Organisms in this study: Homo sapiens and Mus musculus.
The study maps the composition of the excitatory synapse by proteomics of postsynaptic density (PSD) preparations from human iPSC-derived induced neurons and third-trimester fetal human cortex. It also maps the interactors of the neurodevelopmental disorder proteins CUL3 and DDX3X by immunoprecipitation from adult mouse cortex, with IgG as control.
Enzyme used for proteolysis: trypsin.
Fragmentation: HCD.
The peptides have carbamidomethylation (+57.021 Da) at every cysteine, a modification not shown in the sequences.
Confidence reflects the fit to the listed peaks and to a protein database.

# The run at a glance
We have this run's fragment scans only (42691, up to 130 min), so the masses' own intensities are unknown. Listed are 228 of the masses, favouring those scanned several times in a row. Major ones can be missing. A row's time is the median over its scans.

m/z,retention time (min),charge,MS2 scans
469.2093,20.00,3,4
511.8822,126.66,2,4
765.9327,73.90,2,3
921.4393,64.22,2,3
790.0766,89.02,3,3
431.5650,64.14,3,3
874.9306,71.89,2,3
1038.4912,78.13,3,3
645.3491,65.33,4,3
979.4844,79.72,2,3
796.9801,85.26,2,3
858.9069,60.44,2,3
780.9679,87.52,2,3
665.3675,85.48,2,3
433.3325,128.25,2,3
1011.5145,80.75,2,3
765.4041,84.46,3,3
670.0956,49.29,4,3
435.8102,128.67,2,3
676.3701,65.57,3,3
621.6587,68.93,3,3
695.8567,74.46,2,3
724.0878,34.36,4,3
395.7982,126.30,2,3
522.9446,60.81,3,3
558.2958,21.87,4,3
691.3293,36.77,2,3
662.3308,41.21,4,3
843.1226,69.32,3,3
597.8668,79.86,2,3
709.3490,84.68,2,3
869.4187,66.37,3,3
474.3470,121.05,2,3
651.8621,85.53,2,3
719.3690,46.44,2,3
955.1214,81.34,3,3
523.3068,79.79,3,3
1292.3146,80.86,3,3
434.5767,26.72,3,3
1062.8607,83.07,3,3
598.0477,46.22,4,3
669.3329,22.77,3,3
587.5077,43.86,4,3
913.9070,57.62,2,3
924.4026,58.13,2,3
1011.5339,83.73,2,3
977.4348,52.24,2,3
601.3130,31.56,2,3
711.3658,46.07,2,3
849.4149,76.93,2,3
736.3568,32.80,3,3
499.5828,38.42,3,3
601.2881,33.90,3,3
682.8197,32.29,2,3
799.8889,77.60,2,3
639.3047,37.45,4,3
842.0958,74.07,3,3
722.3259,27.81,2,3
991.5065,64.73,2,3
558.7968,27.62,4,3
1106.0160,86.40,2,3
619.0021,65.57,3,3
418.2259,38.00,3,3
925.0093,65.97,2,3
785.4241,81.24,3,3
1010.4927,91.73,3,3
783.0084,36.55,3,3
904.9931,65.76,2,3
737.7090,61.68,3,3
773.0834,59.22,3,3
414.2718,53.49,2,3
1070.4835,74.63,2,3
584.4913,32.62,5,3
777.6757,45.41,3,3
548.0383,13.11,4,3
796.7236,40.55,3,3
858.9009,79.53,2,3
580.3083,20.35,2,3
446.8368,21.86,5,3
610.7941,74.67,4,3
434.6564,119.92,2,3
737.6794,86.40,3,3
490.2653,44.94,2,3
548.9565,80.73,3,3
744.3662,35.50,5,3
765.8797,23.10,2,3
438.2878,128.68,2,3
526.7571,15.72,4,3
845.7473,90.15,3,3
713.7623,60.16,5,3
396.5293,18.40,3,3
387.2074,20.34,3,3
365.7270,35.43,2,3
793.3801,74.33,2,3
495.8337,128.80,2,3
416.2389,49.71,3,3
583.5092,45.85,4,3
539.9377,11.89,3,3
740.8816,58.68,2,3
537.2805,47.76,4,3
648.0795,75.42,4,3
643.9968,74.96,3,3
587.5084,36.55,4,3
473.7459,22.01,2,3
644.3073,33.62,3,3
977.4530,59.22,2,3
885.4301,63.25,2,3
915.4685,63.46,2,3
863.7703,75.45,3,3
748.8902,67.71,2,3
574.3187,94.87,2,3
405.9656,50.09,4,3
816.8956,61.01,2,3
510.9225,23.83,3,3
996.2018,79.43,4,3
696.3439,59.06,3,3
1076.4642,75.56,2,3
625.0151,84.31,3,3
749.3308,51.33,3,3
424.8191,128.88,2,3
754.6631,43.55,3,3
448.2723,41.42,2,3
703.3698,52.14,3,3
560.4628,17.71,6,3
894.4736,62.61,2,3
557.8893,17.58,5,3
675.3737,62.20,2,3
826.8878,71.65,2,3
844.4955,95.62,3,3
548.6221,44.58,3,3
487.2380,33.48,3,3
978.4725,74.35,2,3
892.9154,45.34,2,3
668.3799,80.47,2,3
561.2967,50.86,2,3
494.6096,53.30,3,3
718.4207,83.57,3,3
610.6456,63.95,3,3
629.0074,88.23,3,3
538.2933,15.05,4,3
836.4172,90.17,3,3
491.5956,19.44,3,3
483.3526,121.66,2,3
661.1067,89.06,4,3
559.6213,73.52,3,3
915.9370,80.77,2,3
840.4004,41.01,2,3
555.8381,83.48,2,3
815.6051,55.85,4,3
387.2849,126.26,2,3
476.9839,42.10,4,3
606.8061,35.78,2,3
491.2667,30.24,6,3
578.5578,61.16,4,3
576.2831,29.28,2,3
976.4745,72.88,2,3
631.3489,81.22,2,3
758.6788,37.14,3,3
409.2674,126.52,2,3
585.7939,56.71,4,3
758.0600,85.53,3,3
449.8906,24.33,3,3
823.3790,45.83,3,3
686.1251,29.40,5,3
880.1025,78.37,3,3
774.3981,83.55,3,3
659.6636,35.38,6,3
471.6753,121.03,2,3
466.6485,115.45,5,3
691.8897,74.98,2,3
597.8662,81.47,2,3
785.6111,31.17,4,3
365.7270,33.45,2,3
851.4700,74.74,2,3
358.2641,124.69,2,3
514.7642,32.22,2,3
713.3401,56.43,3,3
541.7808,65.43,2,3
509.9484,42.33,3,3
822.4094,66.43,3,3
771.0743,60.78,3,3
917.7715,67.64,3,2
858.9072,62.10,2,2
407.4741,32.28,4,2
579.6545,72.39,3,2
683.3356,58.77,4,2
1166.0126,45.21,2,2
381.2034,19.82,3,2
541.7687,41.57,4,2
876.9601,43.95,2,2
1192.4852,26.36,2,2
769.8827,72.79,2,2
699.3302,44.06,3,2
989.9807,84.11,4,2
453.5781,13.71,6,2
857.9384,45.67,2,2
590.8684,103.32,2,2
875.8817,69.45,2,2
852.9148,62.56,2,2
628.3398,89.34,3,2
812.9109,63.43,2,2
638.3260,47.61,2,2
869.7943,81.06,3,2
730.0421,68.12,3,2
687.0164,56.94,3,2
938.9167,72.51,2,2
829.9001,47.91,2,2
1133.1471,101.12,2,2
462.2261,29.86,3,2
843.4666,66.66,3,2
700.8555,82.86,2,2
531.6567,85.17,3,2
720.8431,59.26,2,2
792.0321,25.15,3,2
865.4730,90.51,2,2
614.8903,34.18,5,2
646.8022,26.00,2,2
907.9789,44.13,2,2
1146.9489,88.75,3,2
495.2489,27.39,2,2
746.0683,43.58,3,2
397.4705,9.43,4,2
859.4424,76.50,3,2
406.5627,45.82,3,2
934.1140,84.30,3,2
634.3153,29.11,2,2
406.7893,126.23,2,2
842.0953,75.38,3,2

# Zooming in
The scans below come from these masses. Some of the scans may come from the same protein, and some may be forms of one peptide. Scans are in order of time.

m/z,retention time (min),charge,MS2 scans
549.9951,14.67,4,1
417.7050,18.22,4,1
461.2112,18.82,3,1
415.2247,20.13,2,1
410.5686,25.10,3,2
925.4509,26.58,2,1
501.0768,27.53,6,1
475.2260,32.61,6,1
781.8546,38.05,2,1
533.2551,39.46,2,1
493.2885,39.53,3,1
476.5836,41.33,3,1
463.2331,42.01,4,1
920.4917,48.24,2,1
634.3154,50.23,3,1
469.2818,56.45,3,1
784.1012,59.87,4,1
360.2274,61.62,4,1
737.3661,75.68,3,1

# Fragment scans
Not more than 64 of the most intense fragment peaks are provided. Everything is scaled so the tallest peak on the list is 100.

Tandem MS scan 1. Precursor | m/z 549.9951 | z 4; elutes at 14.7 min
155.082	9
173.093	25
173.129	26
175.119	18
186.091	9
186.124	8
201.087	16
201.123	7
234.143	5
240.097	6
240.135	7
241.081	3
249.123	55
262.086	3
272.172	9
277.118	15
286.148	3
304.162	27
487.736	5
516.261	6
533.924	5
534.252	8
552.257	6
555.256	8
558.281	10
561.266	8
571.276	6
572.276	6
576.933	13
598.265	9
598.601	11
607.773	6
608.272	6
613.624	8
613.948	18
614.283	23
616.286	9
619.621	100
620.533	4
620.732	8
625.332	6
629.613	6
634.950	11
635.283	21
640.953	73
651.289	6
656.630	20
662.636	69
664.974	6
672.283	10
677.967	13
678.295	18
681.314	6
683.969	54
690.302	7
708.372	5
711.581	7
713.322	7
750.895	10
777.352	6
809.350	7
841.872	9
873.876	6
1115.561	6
Suggested sequence: FEQERM[+15.9949]EQERQEQEER, probability 0.99
Assigned peaks: 175.119 = y1 | 249.123 = a2 | 277.118 = b2 | 286.148 = y2-H2O | 304.162 = y2 | 487.736 = y7++ | 552.257 = y8++ | 555.256 = y12+++ | 561.266 = y4 | 598.265 = y13+++ | 598.601 = y13+++ 13C | 607.773 = y9-NH3++ | 608.272 = y9-NH3++ 13C | 616.286 = y9++ | 640.953 = y14+++ | 683.969 = y15+++ | 690.302 = y5 | 873.876 = b13-H2O++

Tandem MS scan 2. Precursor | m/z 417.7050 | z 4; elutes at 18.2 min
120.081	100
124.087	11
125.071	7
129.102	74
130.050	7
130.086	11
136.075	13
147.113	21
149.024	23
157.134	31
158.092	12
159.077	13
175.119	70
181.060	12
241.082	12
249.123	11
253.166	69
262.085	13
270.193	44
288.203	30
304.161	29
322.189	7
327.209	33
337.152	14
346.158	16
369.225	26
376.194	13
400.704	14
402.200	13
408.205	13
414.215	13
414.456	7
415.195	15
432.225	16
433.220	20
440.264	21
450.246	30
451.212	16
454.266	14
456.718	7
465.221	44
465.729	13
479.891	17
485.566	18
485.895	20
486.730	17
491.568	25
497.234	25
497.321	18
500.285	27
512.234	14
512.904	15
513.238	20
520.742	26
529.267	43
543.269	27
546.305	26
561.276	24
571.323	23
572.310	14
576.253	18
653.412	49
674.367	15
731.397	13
Suggested sequence: LRFEQERM[+15.9949]EQER selected as M+1, probability 0.99
Assigned peaks: 120.081 = imm. F | 158.092 = y1-NH3 | 175.119 = y1 | 253.166 = b2-NH3 | 270.193 = b2 | 304.161 = y2 | 402.200 = b6++ | 414.215 = y3-H2O | 415.195 = y3-NH3 | 432.225 = y3 | 433.220 = RFE internal | 497.234 = y7++ | 529.267 = b4-NH3 | 546.305 = b4 | 561.276 = RFEQ internal | 674.367 = b5

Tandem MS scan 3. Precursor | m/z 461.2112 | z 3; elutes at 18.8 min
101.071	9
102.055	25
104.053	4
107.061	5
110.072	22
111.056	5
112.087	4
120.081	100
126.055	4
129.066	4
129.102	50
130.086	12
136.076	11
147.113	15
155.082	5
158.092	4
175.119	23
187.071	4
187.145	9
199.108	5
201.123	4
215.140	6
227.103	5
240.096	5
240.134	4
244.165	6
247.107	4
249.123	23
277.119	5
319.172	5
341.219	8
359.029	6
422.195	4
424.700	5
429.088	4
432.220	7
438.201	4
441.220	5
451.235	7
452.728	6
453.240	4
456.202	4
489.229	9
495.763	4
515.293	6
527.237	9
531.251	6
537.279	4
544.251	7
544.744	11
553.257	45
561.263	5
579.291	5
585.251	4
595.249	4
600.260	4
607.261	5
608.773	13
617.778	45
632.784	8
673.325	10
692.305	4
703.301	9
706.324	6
Suggested sequence: FEQERMEQER, probability 0.99
Assigned peaks: 101.071 = imm. Q | 102.055 = imm. E | 104.053 = imm. M | 112.087 = imm. R-NH3 | 120.081 = imm. F | 158.092 = y1-NH3 | 175.119 = y1 | 249.123 = a2 | 277.119 = b2 | 432.220 = y3 | 489.229 = y7++ | 544.251 = y8-H2O++ | 544.744 = y8-NH3++ | 553.257 = y8++ | 561.263 = y4 | 595.249 = b9-H2O++ | 608.773 = y9-H2O++ | 617.778 = y9++ | 692.305 = y5

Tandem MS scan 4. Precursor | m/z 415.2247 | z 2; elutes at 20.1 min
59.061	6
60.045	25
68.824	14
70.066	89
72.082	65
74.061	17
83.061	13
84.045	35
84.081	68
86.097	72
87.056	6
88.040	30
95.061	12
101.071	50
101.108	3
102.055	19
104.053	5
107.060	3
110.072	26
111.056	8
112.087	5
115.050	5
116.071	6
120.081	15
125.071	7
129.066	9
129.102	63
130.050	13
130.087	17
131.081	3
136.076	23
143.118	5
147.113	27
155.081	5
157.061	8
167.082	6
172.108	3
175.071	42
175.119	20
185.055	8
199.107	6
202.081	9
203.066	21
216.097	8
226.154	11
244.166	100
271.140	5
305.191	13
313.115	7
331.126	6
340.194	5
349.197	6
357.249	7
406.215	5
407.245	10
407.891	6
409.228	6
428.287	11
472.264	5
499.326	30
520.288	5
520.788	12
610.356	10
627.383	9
Suggested sequence: DSQAALPK, probability 0.99
Assigned peaks: 60.045 = imm. S | 70.066 = imm. P | 84.045 = imm. Q-NH3 | 84.081 = imm. K-NH3 | 86.097 = imm. L/I | 88.040 = a1 | 101.071 = imm. Q | 101.108 = imm. K | 129.102 = y1-H2O | 130.087 = y1-NH3 | 147.113 = y1 | 175.071 = a2 | 185.055 = b2-H2O | 203.066 = b2 | 216.097 = SQ internal | 226.154 = y2-H2O | 244.166 = y2 | 271.140 = QAA internal | 313.115 = b3-H2O | 331.126 = b3 | 349.197 = y7-NH3++ | 357.249 = y3 | 406.215 = precursor-H2O++ | 428.287 = y4 | 499.326 = y5 | 610.356 = y6-NH3 | 627.383 = y6

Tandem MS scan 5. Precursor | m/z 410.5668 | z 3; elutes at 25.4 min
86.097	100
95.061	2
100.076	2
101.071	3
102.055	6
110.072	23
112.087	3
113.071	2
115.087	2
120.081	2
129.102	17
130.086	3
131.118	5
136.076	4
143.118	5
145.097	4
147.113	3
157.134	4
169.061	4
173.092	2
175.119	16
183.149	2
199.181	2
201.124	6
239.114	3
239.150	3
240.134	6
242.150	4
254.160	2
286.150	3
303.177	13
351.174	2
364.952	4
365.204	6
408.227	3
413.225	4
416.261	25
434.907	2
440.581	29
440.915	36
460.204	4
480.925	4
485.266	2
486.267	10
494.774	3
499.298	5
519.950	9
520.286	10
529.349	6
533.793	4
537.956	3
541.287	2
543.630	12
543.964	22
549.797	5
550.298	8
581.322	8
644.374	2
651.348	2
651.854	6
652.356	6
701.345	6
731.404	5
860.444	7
Suggested sequence: LQKESDILQR, probability 0.99
Assigned peaks: 86.097 = imm. L/I | 101.071 = imm. Q | 102.055 = imm. E | 112.087 = imm. R-NH3 | 175.119 = y1 | 242.150 = b2 | 286.150 = y2-NH3 | 303.177 = y2 | 351.174 = b6++ | 416.261 = y3 | 460.204 = KESD internal | 494.774 = y8++ | 529.349 = y4 | 549.797 = y9-H2O++ | 644.374 = y5 | 701.345 = b6 | 731.404 = y6 | 860.444 = y7

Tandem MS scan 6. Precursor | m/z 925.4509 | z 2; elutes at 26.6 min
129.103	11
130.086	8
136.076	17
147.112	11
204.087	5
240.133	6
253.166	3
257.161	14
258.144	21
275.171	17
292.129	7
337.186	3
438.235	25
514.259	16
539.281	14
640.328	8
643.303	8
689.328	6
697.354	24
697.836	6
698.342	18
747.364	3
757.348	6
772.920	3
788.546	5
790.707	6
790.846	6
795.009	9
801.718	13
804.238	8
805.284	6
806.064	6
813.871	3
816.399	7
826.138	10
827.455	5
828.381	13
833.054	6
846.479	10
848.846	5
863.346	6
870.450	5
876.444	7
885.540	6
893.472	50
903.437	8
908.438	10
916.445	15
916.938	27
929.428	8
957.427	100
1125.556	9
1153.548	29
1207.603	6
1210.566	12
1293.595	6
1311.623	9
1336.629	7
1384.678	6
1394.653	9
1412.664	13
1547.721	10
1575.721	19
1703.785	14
Suggested sequence: LREDENAEPVGTTYQK, probability 0.99
Assigned peaks: 129.103 = y1-H2O | 130.086 = y1-NH3 | 136.076 = imm. Y | 147.112 = y1 | 253.166 = b2-NH3 | 257.161 = y2-H2O | 258.144 = y2-NH3 | 275.171 = y2 | 292.129 = YQ internal | 438.235 = y3 | 514.259 = b4 | 539.281 = y4 | 640.328 = y5 | 643.303 = b5 | 697.354 = y6 | 697.836 = b13-H2O++ | 757.348 = b6 | 828.381 = b7 | 876.444 = y8-NH3 | 893.472 = y8 | 916.445 = precursor-H2O++ | 916.938 = precursor-NH3++ | 929.428 = a8 | 957.427 = b8 | 1125.556 = a10 | 1153.548 = b10 | 1207.603 = y11 | 1210.566 = b11 | 1293.595 = b12-H2O | 1311.623 = b12 | 1336.629 = y12 | 1394.653 = b13-H2O | 1412.664 = b13 | 1575.721 = b14 | 1703.785 = b15

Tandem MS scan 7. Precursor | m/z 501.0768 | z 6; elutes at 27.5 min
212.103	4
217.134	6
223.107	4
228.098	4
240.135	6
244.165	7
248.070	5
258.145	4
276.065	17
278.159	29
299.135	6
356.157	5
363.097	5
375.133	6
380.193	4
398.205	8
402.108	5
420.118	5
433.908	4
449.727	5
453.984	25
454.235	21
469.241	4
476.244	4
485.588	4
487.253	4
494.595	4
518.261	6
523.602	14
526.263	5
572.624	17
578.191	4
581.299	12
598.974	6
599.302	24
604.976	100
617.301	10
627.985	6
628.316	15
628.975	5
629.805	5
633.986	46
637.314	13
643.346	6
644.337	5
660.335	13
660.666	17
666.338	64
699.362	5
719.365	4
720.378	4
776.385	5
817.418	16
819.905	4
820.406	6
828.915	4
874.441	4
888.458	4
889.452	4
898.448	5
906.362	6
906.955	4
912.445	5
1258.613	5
Suggested sequence: VASASAGSCDVPSPFNHRPGSHLDSHRR, probability 0.90
Assigned peaks: 240.135 = b3-H2O | 248.070 = SC internal | 258.145 = b3 | 276.065 = CD internal | 278.159 = y4++ | 363.097 = SCD internal | 375.133 = CDV internal | 398.205 = b5-H2O | 420.118 = GSCD internal | 469.241 = b6-H2O | 485.588 = y12+++ | 487.253 = b6 | 523.602 = y13+++ | 526.263 = b7-H2O | 572.624 = y14+++ | 581.299 = y10++ | 604.976 = y15+++ | 633.986 = y16+++ | 666.338 = y17+++ | 699.362 = y18+++ | 719.365 = y12-NH3++ | 776.385 = y13-NH3++ | 898.448 = y15-NH3++ | 906.362 = b10 | 906.955 = y15++

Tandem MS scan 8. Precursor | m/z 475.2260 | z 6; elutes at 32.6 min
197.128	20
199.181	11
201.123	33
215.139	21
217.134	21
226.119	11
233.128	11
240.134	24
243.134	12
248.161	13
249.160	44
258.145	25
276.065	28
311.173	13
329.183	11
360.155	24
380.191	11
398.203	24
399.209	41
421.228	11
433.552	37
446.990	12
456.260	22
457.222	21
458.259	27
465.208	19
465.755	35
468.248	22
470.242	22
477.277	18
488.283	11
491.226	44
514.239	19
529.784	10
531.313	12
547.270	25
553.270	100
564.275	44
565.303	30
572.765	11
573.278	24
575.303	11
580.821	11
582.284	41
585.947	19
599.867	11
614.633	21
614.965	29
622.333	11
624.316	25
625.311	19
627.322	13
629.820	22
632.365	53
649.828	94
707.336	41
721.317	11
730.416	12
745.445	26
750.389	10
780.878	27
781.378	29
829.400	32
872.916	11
Against scan 7, this peptide measures about 155.10 Da lighter. The peaks in common include scan 7's b3. Moved by the same mass, divided by the ion's charge: that scan's y15++ to 829.400 (y14++ here), y15+++ to 553.270 (y14+++ here), y16+++ to 582.284 (y15+++ here), y17+++ to 614.633 (y16+++ here).
Suggested sequence: VASASAGSCDVPSPFN[+0.9840]HRPGSHLDSHR, probability 0.85
Assigned peaks: 240.134 = b3-H2O | 258.145 = b3 | 311.173 = b4-H2O | 329.183 = b4 | 360.155 = PFN[+0.9840] internal | 398.203 = b5-H2O | 399.209 = y3 | 433.552 = y11+++ | 514.239 = y4 | 553.270 = y14+++ | 582.284 = y15+++ | 614.633 = y16+++ | 614.965 = y16+++ 13C | 627.322 = y5 | 649.828 = y11++ | 707.336 = y12++ | 780.878 = y13++ | 781.378 = y13++ 13C | 829.400 = y14++ | 872.916 = y15++

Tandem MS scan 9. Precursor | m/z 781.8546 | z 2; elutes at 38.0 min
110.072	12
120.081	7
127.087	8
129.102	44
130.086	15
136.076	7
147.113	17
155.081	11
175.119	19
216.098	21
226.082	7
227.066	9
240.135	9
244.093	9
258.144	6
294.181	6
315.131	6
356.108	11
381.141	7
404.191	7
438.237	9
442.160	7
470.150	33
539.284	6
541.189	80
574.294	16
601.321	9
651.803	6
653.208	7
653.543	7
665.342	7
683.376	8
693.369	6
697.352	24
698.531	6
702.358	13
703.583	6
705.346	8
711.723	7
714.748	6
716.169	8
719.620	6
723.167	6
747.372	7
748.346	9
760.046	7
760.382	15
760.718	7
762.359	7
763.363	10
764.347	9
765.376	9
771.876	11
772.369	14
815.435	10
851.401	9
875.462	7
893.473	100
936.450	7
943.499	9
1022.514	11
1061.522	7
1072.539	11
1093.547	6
Relative to scan 6, this peptide measures about 287.19 Da lighter. Shared peaks include scan 6's y1, y3, y4, y6 and y8. Moved by the same mass: that scan's b4 to 227.066 (b2 here), b5 to 356.108 (b3 here), b6 to 470.150 (b4 here), b7 to 541.189 (b5 here).
Suggested sequence: ED[-18.0106]ENAEPVGTTYQK, probability 0.50; EDE[-18.0106]NAEPVGTTYQK, probability 0.20; E[-18.0106]DENAEPVGTTYQK, probability 0.20
Assigned peaks for the leading candidate: 129.102 = y1-H2O | 130.086 = y1-NH3 | 136.076 = imm. Y | 147.113 = y1 | 216.098 = EN-CO internal | 226.082 = EN-H2O internal | 227.066 = b2 | 244.093 = EN internal | 258.144 = y2-NH3 | 315.131 = ENA internal | 356.108 = b3 | 438.237 = y3 | 442.160 = a4 | 470.150 = b4 | 539.284 = y4 | 541.189 = b5 | 653.208 = b6-NH3 | 697.352 = y6 | 875.462 = y8-H2O | 893.473 = y8 | 1022.514 = y9 | 1093.547 = y10

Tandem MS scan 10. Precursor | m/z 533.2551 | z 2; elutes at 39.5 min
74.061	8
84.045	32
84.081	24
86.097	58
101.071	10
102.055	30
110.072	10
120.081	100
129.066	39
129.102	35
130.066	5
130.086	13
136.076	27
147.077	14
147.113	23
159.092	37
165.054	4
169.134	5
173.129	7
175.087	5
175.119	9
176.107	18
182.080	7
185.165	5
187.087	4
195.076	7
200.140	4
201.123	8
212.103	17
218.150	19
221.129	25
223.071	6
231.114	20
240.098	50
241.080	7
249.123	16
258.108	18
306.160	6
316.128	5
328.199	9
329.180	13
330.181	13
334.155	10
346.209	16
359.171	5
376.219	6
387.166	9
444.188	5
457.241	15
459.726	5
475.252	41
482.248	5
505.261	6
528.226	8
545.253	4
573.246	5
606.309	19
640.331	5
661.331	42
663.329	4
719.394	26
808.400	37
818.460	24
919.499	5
Suggested sequence: EQFWEQAK, probability 0.99
Assigned peaks: 84.045 = imm. E-H2O | 84.081 = imm. K-NH3 | 101.071 = imm. Q | 102.055 = a1 | 120.081 = imm. F | 129.102 = y1-H2O | 130.086 = y1-NH3 | 147.113 = y1 | 159.092 = imm. W | 200.140 = y2-H2O | 201.123 = y2-NH3 | 218.150 = y2 | 240.098 = b2-H2O | 241.080 = b2-NH3 | 258.108 = b2 | 306.160 = FW-CO internal | 316.128 = WE internal | 328.199 = y3-H2O | 329.180 = y3-NH3 | 334.155 = FW internal | 346.209 = y3 | 387.166 = b3-H2O | 444.188 = WEQ internal | 457.241 = y4-H2O | 459.726 = y7-H2O++ | 475.252 = y4 | 573.246 = b4-H2O | 661.331 = y5 | 808.400 = y6
Probable co-eluting peptide: FTVLTESAAK, charge 2, m/z 533.79; its peaks: 249.123 = b2 | 376.219 = y4 | 505.261 = y5 | 606.309 = y6 | 719.394 = y7 | 818.460 = y8

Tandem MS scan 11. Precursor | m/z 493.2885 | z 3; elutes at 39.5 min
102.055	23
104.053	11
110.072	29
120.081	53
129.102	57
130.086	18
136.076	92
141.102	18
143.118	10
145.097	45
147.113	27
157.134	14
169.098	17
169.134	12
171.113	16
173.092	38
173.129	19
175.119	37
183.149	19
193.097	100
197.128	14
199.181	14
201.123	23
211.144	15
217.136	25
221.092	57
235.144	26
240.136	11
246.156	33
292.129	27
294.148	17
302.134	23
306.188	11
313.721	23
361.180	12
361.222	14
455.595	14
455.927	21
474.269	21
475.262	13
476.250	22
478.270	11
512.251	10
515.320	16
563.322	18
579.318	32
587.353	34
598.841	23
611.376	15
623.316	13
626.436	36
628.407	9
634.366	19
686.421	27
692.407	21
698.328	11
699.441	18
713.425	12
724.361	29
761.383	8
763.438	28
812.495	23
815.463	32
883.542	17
Suggested sequence: LPAAGGGAAGEPLKLR, probability 0.90
Assigned peaks: 102.055 = imm. E | 175.119 = y1 | 183.149 = a2 | 211.144 = b2 | 313.721 = y5++ | 455.595 = y15+++ | 455.927 = y15+++ 13C | 563.322 = y12++ | 598.841 = y13++ | 626.436 = y5 | 812.495 = y7 | 883.542 = y8

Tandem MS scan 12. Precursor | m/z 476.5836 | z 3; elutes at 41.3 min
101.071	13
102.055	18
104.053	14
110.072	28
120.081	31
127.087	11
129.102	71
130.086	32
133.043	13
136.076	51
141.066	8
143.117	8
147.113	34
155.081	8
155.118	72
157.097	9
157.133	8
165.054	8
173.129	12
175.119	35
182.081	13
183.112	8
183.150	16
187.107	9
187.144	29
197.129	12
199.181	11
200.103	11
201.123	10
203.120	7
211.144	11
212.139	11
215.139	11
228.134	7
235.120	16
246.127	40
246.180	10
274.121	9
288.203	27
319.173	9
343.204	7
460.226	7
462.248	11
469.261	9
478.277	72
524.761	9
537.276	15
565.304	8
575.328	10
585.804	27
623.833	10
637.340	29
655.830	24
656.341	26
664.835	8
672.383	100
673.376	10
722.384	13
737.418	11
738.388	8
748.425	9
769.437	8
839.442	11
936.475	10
Suggested sequence: VGTPHFM[+15.9949]APEVVK, probability 0.99
Assigned peaks: 102.055 = imm. E | 104.053 = imm. M | 110.072 = imm. H | 120.081 = imm. F | 129.102 = a2 | 130.086 = y1-NH3 | 147.113 = y1 | 157.097 = b2 | 173.129 = y3++ | 246.180 = y2 | 460.226 = y8-NH3++ | 537.276 = y9++ | 585.804 = y10++ | 655.830 = y12-H2O++ | 664.835 = y12++ | 936.475 = y8

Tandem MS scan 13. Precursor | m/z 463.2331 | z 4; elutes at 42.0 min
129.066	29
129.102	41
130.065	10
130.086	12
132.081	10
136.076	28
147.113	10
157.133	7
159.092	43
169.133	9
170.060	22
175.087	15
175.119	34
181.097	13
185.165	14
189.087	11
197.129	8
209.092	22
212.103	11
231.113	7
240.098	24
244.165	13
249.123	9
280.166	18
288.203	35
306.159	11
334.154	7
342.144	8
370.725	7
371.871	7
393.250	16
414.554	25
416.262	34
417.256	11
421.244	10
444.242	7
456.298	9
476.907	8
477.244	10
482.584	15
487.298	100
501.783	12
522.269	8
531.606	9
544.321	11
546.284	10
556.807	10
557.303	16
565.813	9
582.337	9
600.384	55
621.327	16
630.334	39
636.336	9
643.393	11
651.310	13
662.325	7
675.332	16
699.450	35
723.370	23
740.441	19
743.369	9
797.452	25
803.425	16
Suggested sequence: EQFWEQAKKEEELR, probability 0.99
Assigned peaks: 159.092 = imm. W | 175.119 = y1 | 240.098 = b2-H2O | 288.203 = y2 | 482.584 = y11+++ | 501.783 = y8++ | 531.606 = y12+++ | 546.284 = y4 | 556.807 = y9-H2O++ | 557.303 = y9-NH3++ | 565.813 = y9++ | 621.327 = y10-H2O++ | 630.334 = y10++ | 675.332 = y5 | 723.370 = y11++ | 803.425 = y6
Probable co-eluting peptide: WPVAGQIR, charge 2, m/z 463.76; its peaks: 416.262 = y3 | 544.321 = y5 | 643.393 = y6 | 740.441 = y7

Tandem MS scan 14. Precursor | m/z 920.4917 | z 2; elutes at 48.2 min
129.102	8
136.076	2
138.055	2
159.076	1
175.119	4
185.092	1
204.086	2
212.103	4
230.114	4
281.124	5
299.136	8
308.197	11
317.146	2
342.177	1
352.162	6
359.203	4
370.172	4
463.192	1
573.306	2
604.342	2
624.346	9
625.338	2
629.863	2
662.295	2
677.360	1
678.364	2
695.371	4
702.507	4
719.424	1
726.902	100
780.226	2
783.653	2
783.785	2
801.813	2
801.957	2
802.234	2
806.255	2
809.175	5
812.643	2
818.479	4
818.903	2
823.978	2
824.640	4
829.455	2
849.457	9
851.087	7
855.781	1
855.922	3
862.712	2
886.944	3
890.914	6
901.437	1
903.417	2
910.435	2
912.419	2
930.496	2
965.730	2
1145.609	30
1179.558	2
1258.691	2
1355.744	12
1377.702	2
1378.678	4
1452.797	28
Suggested sequence: ASASAPPLPQAPQPPAPSR, probability 0.99
Assigned peaks: 159.076 = b2 | 175.119 = y1 | 185.092 = PS internal | 212.103 = b3-H2O | 230.114 = b3 | 299.136 = b4-H2O | 308.197 = PPL internal | 317.146 = b4 | 342.177 = y3-NH3 | 359.203 = y3 | 370.172 = b5-H2O | 573.306 = y11++ | 604.342 = PPLPQA internal | 624.346 = y6 | 677.360 = b8-H2O | 695.371 = b8 | 726.902 = y14++ | 849.457 = y8 | 1145.609 = y11 | 1258.691 = y12 | 1355.744 = y13 | 1452.797 = y14

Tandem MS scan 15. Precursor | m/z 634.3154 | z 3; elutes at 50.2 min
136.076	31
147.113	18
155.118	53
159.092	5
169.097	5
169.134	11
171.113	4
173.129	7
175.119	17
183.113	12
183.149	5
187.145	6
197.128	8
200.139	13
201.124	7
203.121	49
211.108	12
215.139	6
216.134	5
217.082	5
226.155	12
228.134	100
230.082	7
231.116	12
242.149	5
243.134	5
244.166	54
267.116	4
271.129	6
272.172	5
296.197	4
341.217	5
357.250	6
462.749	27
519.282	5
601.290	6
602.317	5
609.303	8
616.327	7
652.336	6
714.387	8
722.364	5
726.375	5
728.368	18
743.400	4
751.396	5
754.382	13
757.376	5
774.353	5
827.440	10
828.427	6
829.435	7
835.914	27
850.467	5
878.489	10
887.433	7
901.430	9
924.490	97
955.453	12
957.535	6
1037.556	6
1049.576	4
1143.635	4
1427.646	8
Against scan 4, this peptide measures about 1071.49 Da heavier. Shared peaks include scan 4's y1, y2 and y3.
Suggested sequence: VMYGFCSVKDSQAALPK, probability 0.99
Assigned peaks: 136.076 = imm. Y | 147.113 = y1 | 203.121 = a2 | 226.155 = y2-H2O | 231.116 = b2 | 244.166 = y2 | 357.250 = y3 | 601.290 = y16+++ | 652.336 = y12++ | 754.382 = y14++ | 829.435 = y8 | 835.914 = y15++ | 901.430 = y16++ | 957.535 = y9 | 1143.635 = y11

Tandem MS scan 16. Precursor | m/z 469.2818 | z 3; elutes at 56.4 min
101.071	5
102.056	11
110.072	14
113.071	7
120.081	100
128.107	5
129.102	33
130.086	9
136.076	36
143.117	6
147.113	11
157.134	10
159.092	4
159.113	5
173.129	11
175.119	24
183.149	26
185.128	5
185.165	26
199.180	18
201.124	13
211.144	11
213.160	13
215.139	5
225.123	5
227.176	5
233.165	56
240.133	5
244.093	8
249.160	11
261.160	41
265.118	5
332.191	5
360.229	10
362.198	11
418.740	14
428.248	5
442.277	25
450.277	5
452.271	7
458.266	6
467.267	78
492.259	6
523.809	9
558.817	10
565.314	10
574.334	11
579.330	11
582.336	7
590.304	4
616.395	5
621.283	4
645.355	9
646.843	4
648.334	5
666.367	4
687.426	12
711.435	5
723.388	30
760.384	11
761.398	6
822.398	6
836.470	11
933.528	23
Suggested sequence: FLVIPLGSHPVAR, probability 0.99
Assigned peaks: 110.072 = imm. H | 120.081 = imm. F | 175.119 = y1 | 183.149 = IP-CO internal | 185.165 = LV-CO internal | 211.144 = IP internal | 213.160 = LV internal | 233.165 = a2 | 261.160 = b2 | 360.229 = b3 | 362.198 = y7++ | 418.740 = y8++ | 442.277 = y4 | 458.266 = y9-H2O++ | 467.267 = y9++ | 492.259 = PLGSH internal | 523.809 = y10++ | 666.367 = y6 | 723.388 = y7 | 836.470 = y8 | 933.528 = y9

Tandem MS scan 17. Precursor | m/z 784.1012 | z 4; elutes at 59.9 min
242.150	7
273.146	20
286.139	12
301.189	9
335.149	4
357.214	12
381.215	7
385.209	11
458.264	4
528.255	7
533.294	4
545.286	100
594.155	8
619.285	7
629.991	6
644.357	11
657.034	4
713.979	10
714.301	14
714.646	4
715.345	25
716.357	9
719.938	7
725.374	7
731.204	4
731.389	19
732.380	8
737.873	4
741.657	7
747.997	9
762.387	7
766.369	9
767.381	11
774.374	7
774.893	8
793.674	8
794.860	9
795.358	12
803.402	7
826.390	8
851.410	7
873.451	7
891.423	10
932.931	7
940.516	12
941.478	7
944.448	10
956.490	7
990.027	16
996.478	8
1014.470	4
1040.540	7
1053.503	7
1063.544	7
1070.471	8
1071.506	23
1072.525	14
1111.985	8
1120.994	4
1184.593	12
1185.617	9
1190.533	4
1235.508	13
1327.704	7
Suggested sequence: LGFCQHHDDEVLHLYCDTCSVPICR selected as M+2, probability 0.90
Assigned peaks: 273.146 = y4++ | 335.149 = y2 | 528.255 = y4-NH3 | 545.286 = y4 | 644.357 = y5 | 713.979 = b17+++ | 731.389 = y6 | 794.860 = b13++ | 795.358 = b13++ 13C | 851.410 = b14++ | 891.423 = y7 | 932.931 = b15++ | 1070.471 = b17++ | 1111.985 = b18-H2O++ | 1120.994 = b18++ | 1235.508 = b20-H2O++

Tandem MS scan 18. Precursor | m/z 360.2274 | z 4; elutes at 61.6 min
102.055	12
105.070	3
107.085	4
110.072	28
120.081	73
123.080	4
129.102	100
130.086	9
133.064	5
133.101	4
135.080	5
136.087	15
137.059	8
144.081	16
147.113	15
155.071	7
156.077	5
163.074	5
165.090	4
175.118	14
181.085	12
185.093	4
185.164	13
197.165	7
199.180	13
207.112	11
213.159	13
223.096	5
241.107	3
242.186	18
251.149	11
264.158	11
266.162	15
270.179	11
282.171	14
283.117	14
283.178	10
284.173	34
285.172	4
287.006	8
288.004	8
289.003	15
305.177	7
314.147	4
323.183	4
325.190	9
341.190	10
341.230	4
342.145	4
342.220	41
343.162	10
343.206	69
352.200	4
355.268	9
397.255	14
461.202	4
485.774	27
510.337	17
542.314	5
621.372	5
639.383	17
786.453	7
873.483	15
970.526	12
Suggested sequence: ILKLPSFELLHK, probability 0.99
Assigned peaks: 102.055 = imm. E | 110.072 = imm. H | 120.081 = imm. F | 129.102 = y1-H2O | 130.086 = y1-NH3 | 147.113 = y1 | 199.180 = a2 | 266.162 = y2-H2O | 284.173 = y2 | 355.268 = b3 | 397.255 = y3 | 461.202 = PSFE internal | 485.774 = y8++ | 510.337 = y4 | 542.314 = y9++ | 621.372 = y5-H2O | 639.383 = y5 | 786.453 = y6 | 873.483 = y7 | 970.526 = y8

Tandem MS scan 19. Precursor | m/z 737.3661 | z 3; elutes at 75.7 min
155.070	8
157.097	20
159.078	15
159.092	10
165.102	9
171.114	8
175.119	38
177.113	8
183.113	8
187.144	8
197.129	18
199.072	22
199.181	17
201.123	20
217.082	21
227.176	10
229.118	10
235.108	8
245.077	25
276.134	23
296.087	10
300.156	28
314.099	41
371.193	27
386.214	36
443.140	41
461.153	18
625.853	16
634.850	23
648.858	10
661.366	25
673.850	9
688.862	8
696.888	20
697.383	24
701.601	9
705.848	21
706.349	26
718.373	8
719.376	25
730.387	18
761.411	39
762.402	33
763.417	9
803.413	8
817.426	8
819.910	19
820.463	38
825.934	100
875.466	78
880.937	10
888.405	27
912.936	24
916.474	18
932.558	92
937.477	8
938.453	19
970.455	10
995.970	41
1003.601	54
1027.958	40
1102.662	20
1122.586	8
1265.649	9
Suggested sequence: SES[+27.9949]EVEEAAAIIAQRPDNPR, probability 0.30; [+27.9949]-SESEVEEAAAIIAQRPDNPR, probability 0.05; S[+27.9949]ESEVEEAAAIIAQRPDNPR, probability 0.05
Assigned peaks for the leading candidate: 175.119 = y1 | 199.072 = b2-H2O | 217.082 = b2 | 314.099 = b3-H2O | 386.214 = y3 | 443.140 = b4-H2O | 461.153 = b4 | 625.853 = y11++ | 661.366 = y12++ | 696.888 = y13++ | 697.383 = y13++ 13C | 761.411 = y14++ | 817.426 = y15-NH3++ | 825.934 = y15++ | 875.466 = y16++ | 912.936 = b17++

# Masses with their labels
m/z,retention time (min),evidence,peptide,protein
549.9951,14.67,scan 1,FEQERM[+15.9949]EQERQEQEER,DBN1
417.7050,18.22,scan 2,LRFEQERM[+15.9949]EQER selected as M+1,DBN1
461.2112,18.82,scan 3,FEQERMEQER,DBN1
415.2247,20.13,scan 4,DSQAALPK,DBN1
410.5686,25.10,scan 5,LQKESDILQR,CASK
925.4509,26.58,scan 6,LREDENAEPVGTTYQK,DBN1
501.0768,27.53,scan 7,VASASAGSCDVPSPFNHRPGSHLDSHRR,DBN1
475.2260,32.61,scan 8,VASASAGSCDVPSPFN[+0.9840]HRPGSHLDSHR,DBN1
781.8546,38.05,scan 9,ED[-18.0106]ENAEPVGTTYQK (site uncertain),DBN1
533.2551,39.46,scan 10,EQFWEQAK,DBN1
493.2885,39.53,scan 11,LPAAGGGAAGEPLKLR,TRIM71
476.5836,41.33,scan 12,VGTPHFM[+15.9949]APEVVK,CASK
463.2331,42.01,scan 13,EQFWEQAKKEEELR,DBN1
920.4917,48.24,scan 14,ASASAPPLPQAPQPPAPSR,TRIM71
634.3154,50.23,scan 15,VMYGFCSVKDSQAALPK,DBN1
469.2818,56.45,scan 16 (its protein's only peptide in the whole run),FLVIPLGSHPVAR,PACS2 (rests on one peptide)
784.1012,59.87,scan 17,LGFCQHHDDEVLHLYCDTCSVPICR selected as M+2,TRIM71
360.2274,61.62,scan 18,ILKLPSFELLHK,DDB1
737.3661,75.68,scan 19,SES[+27.9949]EVEEAAAIIAQRPDNPR (only a guess),"DBN1, if the peptide is right"

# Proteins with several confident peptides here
- Scans 1, 2, 3, 4, 6, 7, 8, 9, 10, 13 and 15: 11 peptides of Drebrin (DBN1, Q16643). These scans cover residues 63-79, 150-165, 178-191, 204-221 and 300-327 of its 649 residues. Scan 19 may belong here too.
- Scans 5 and 12: 2 peptides of Peripheral plasma membrane protein CASK (CASK, O14936). These scans cover residues 180-192 and 875-884 of its 926 residues.
- Scans 11, 14 and 17: 3 peptides of E3 ubiquitin-protein ligase TRIM71 (TRIM71, Q2Q1W2). These scans cover residues 75-90, 160-178 and 275-299 of its 868 residues.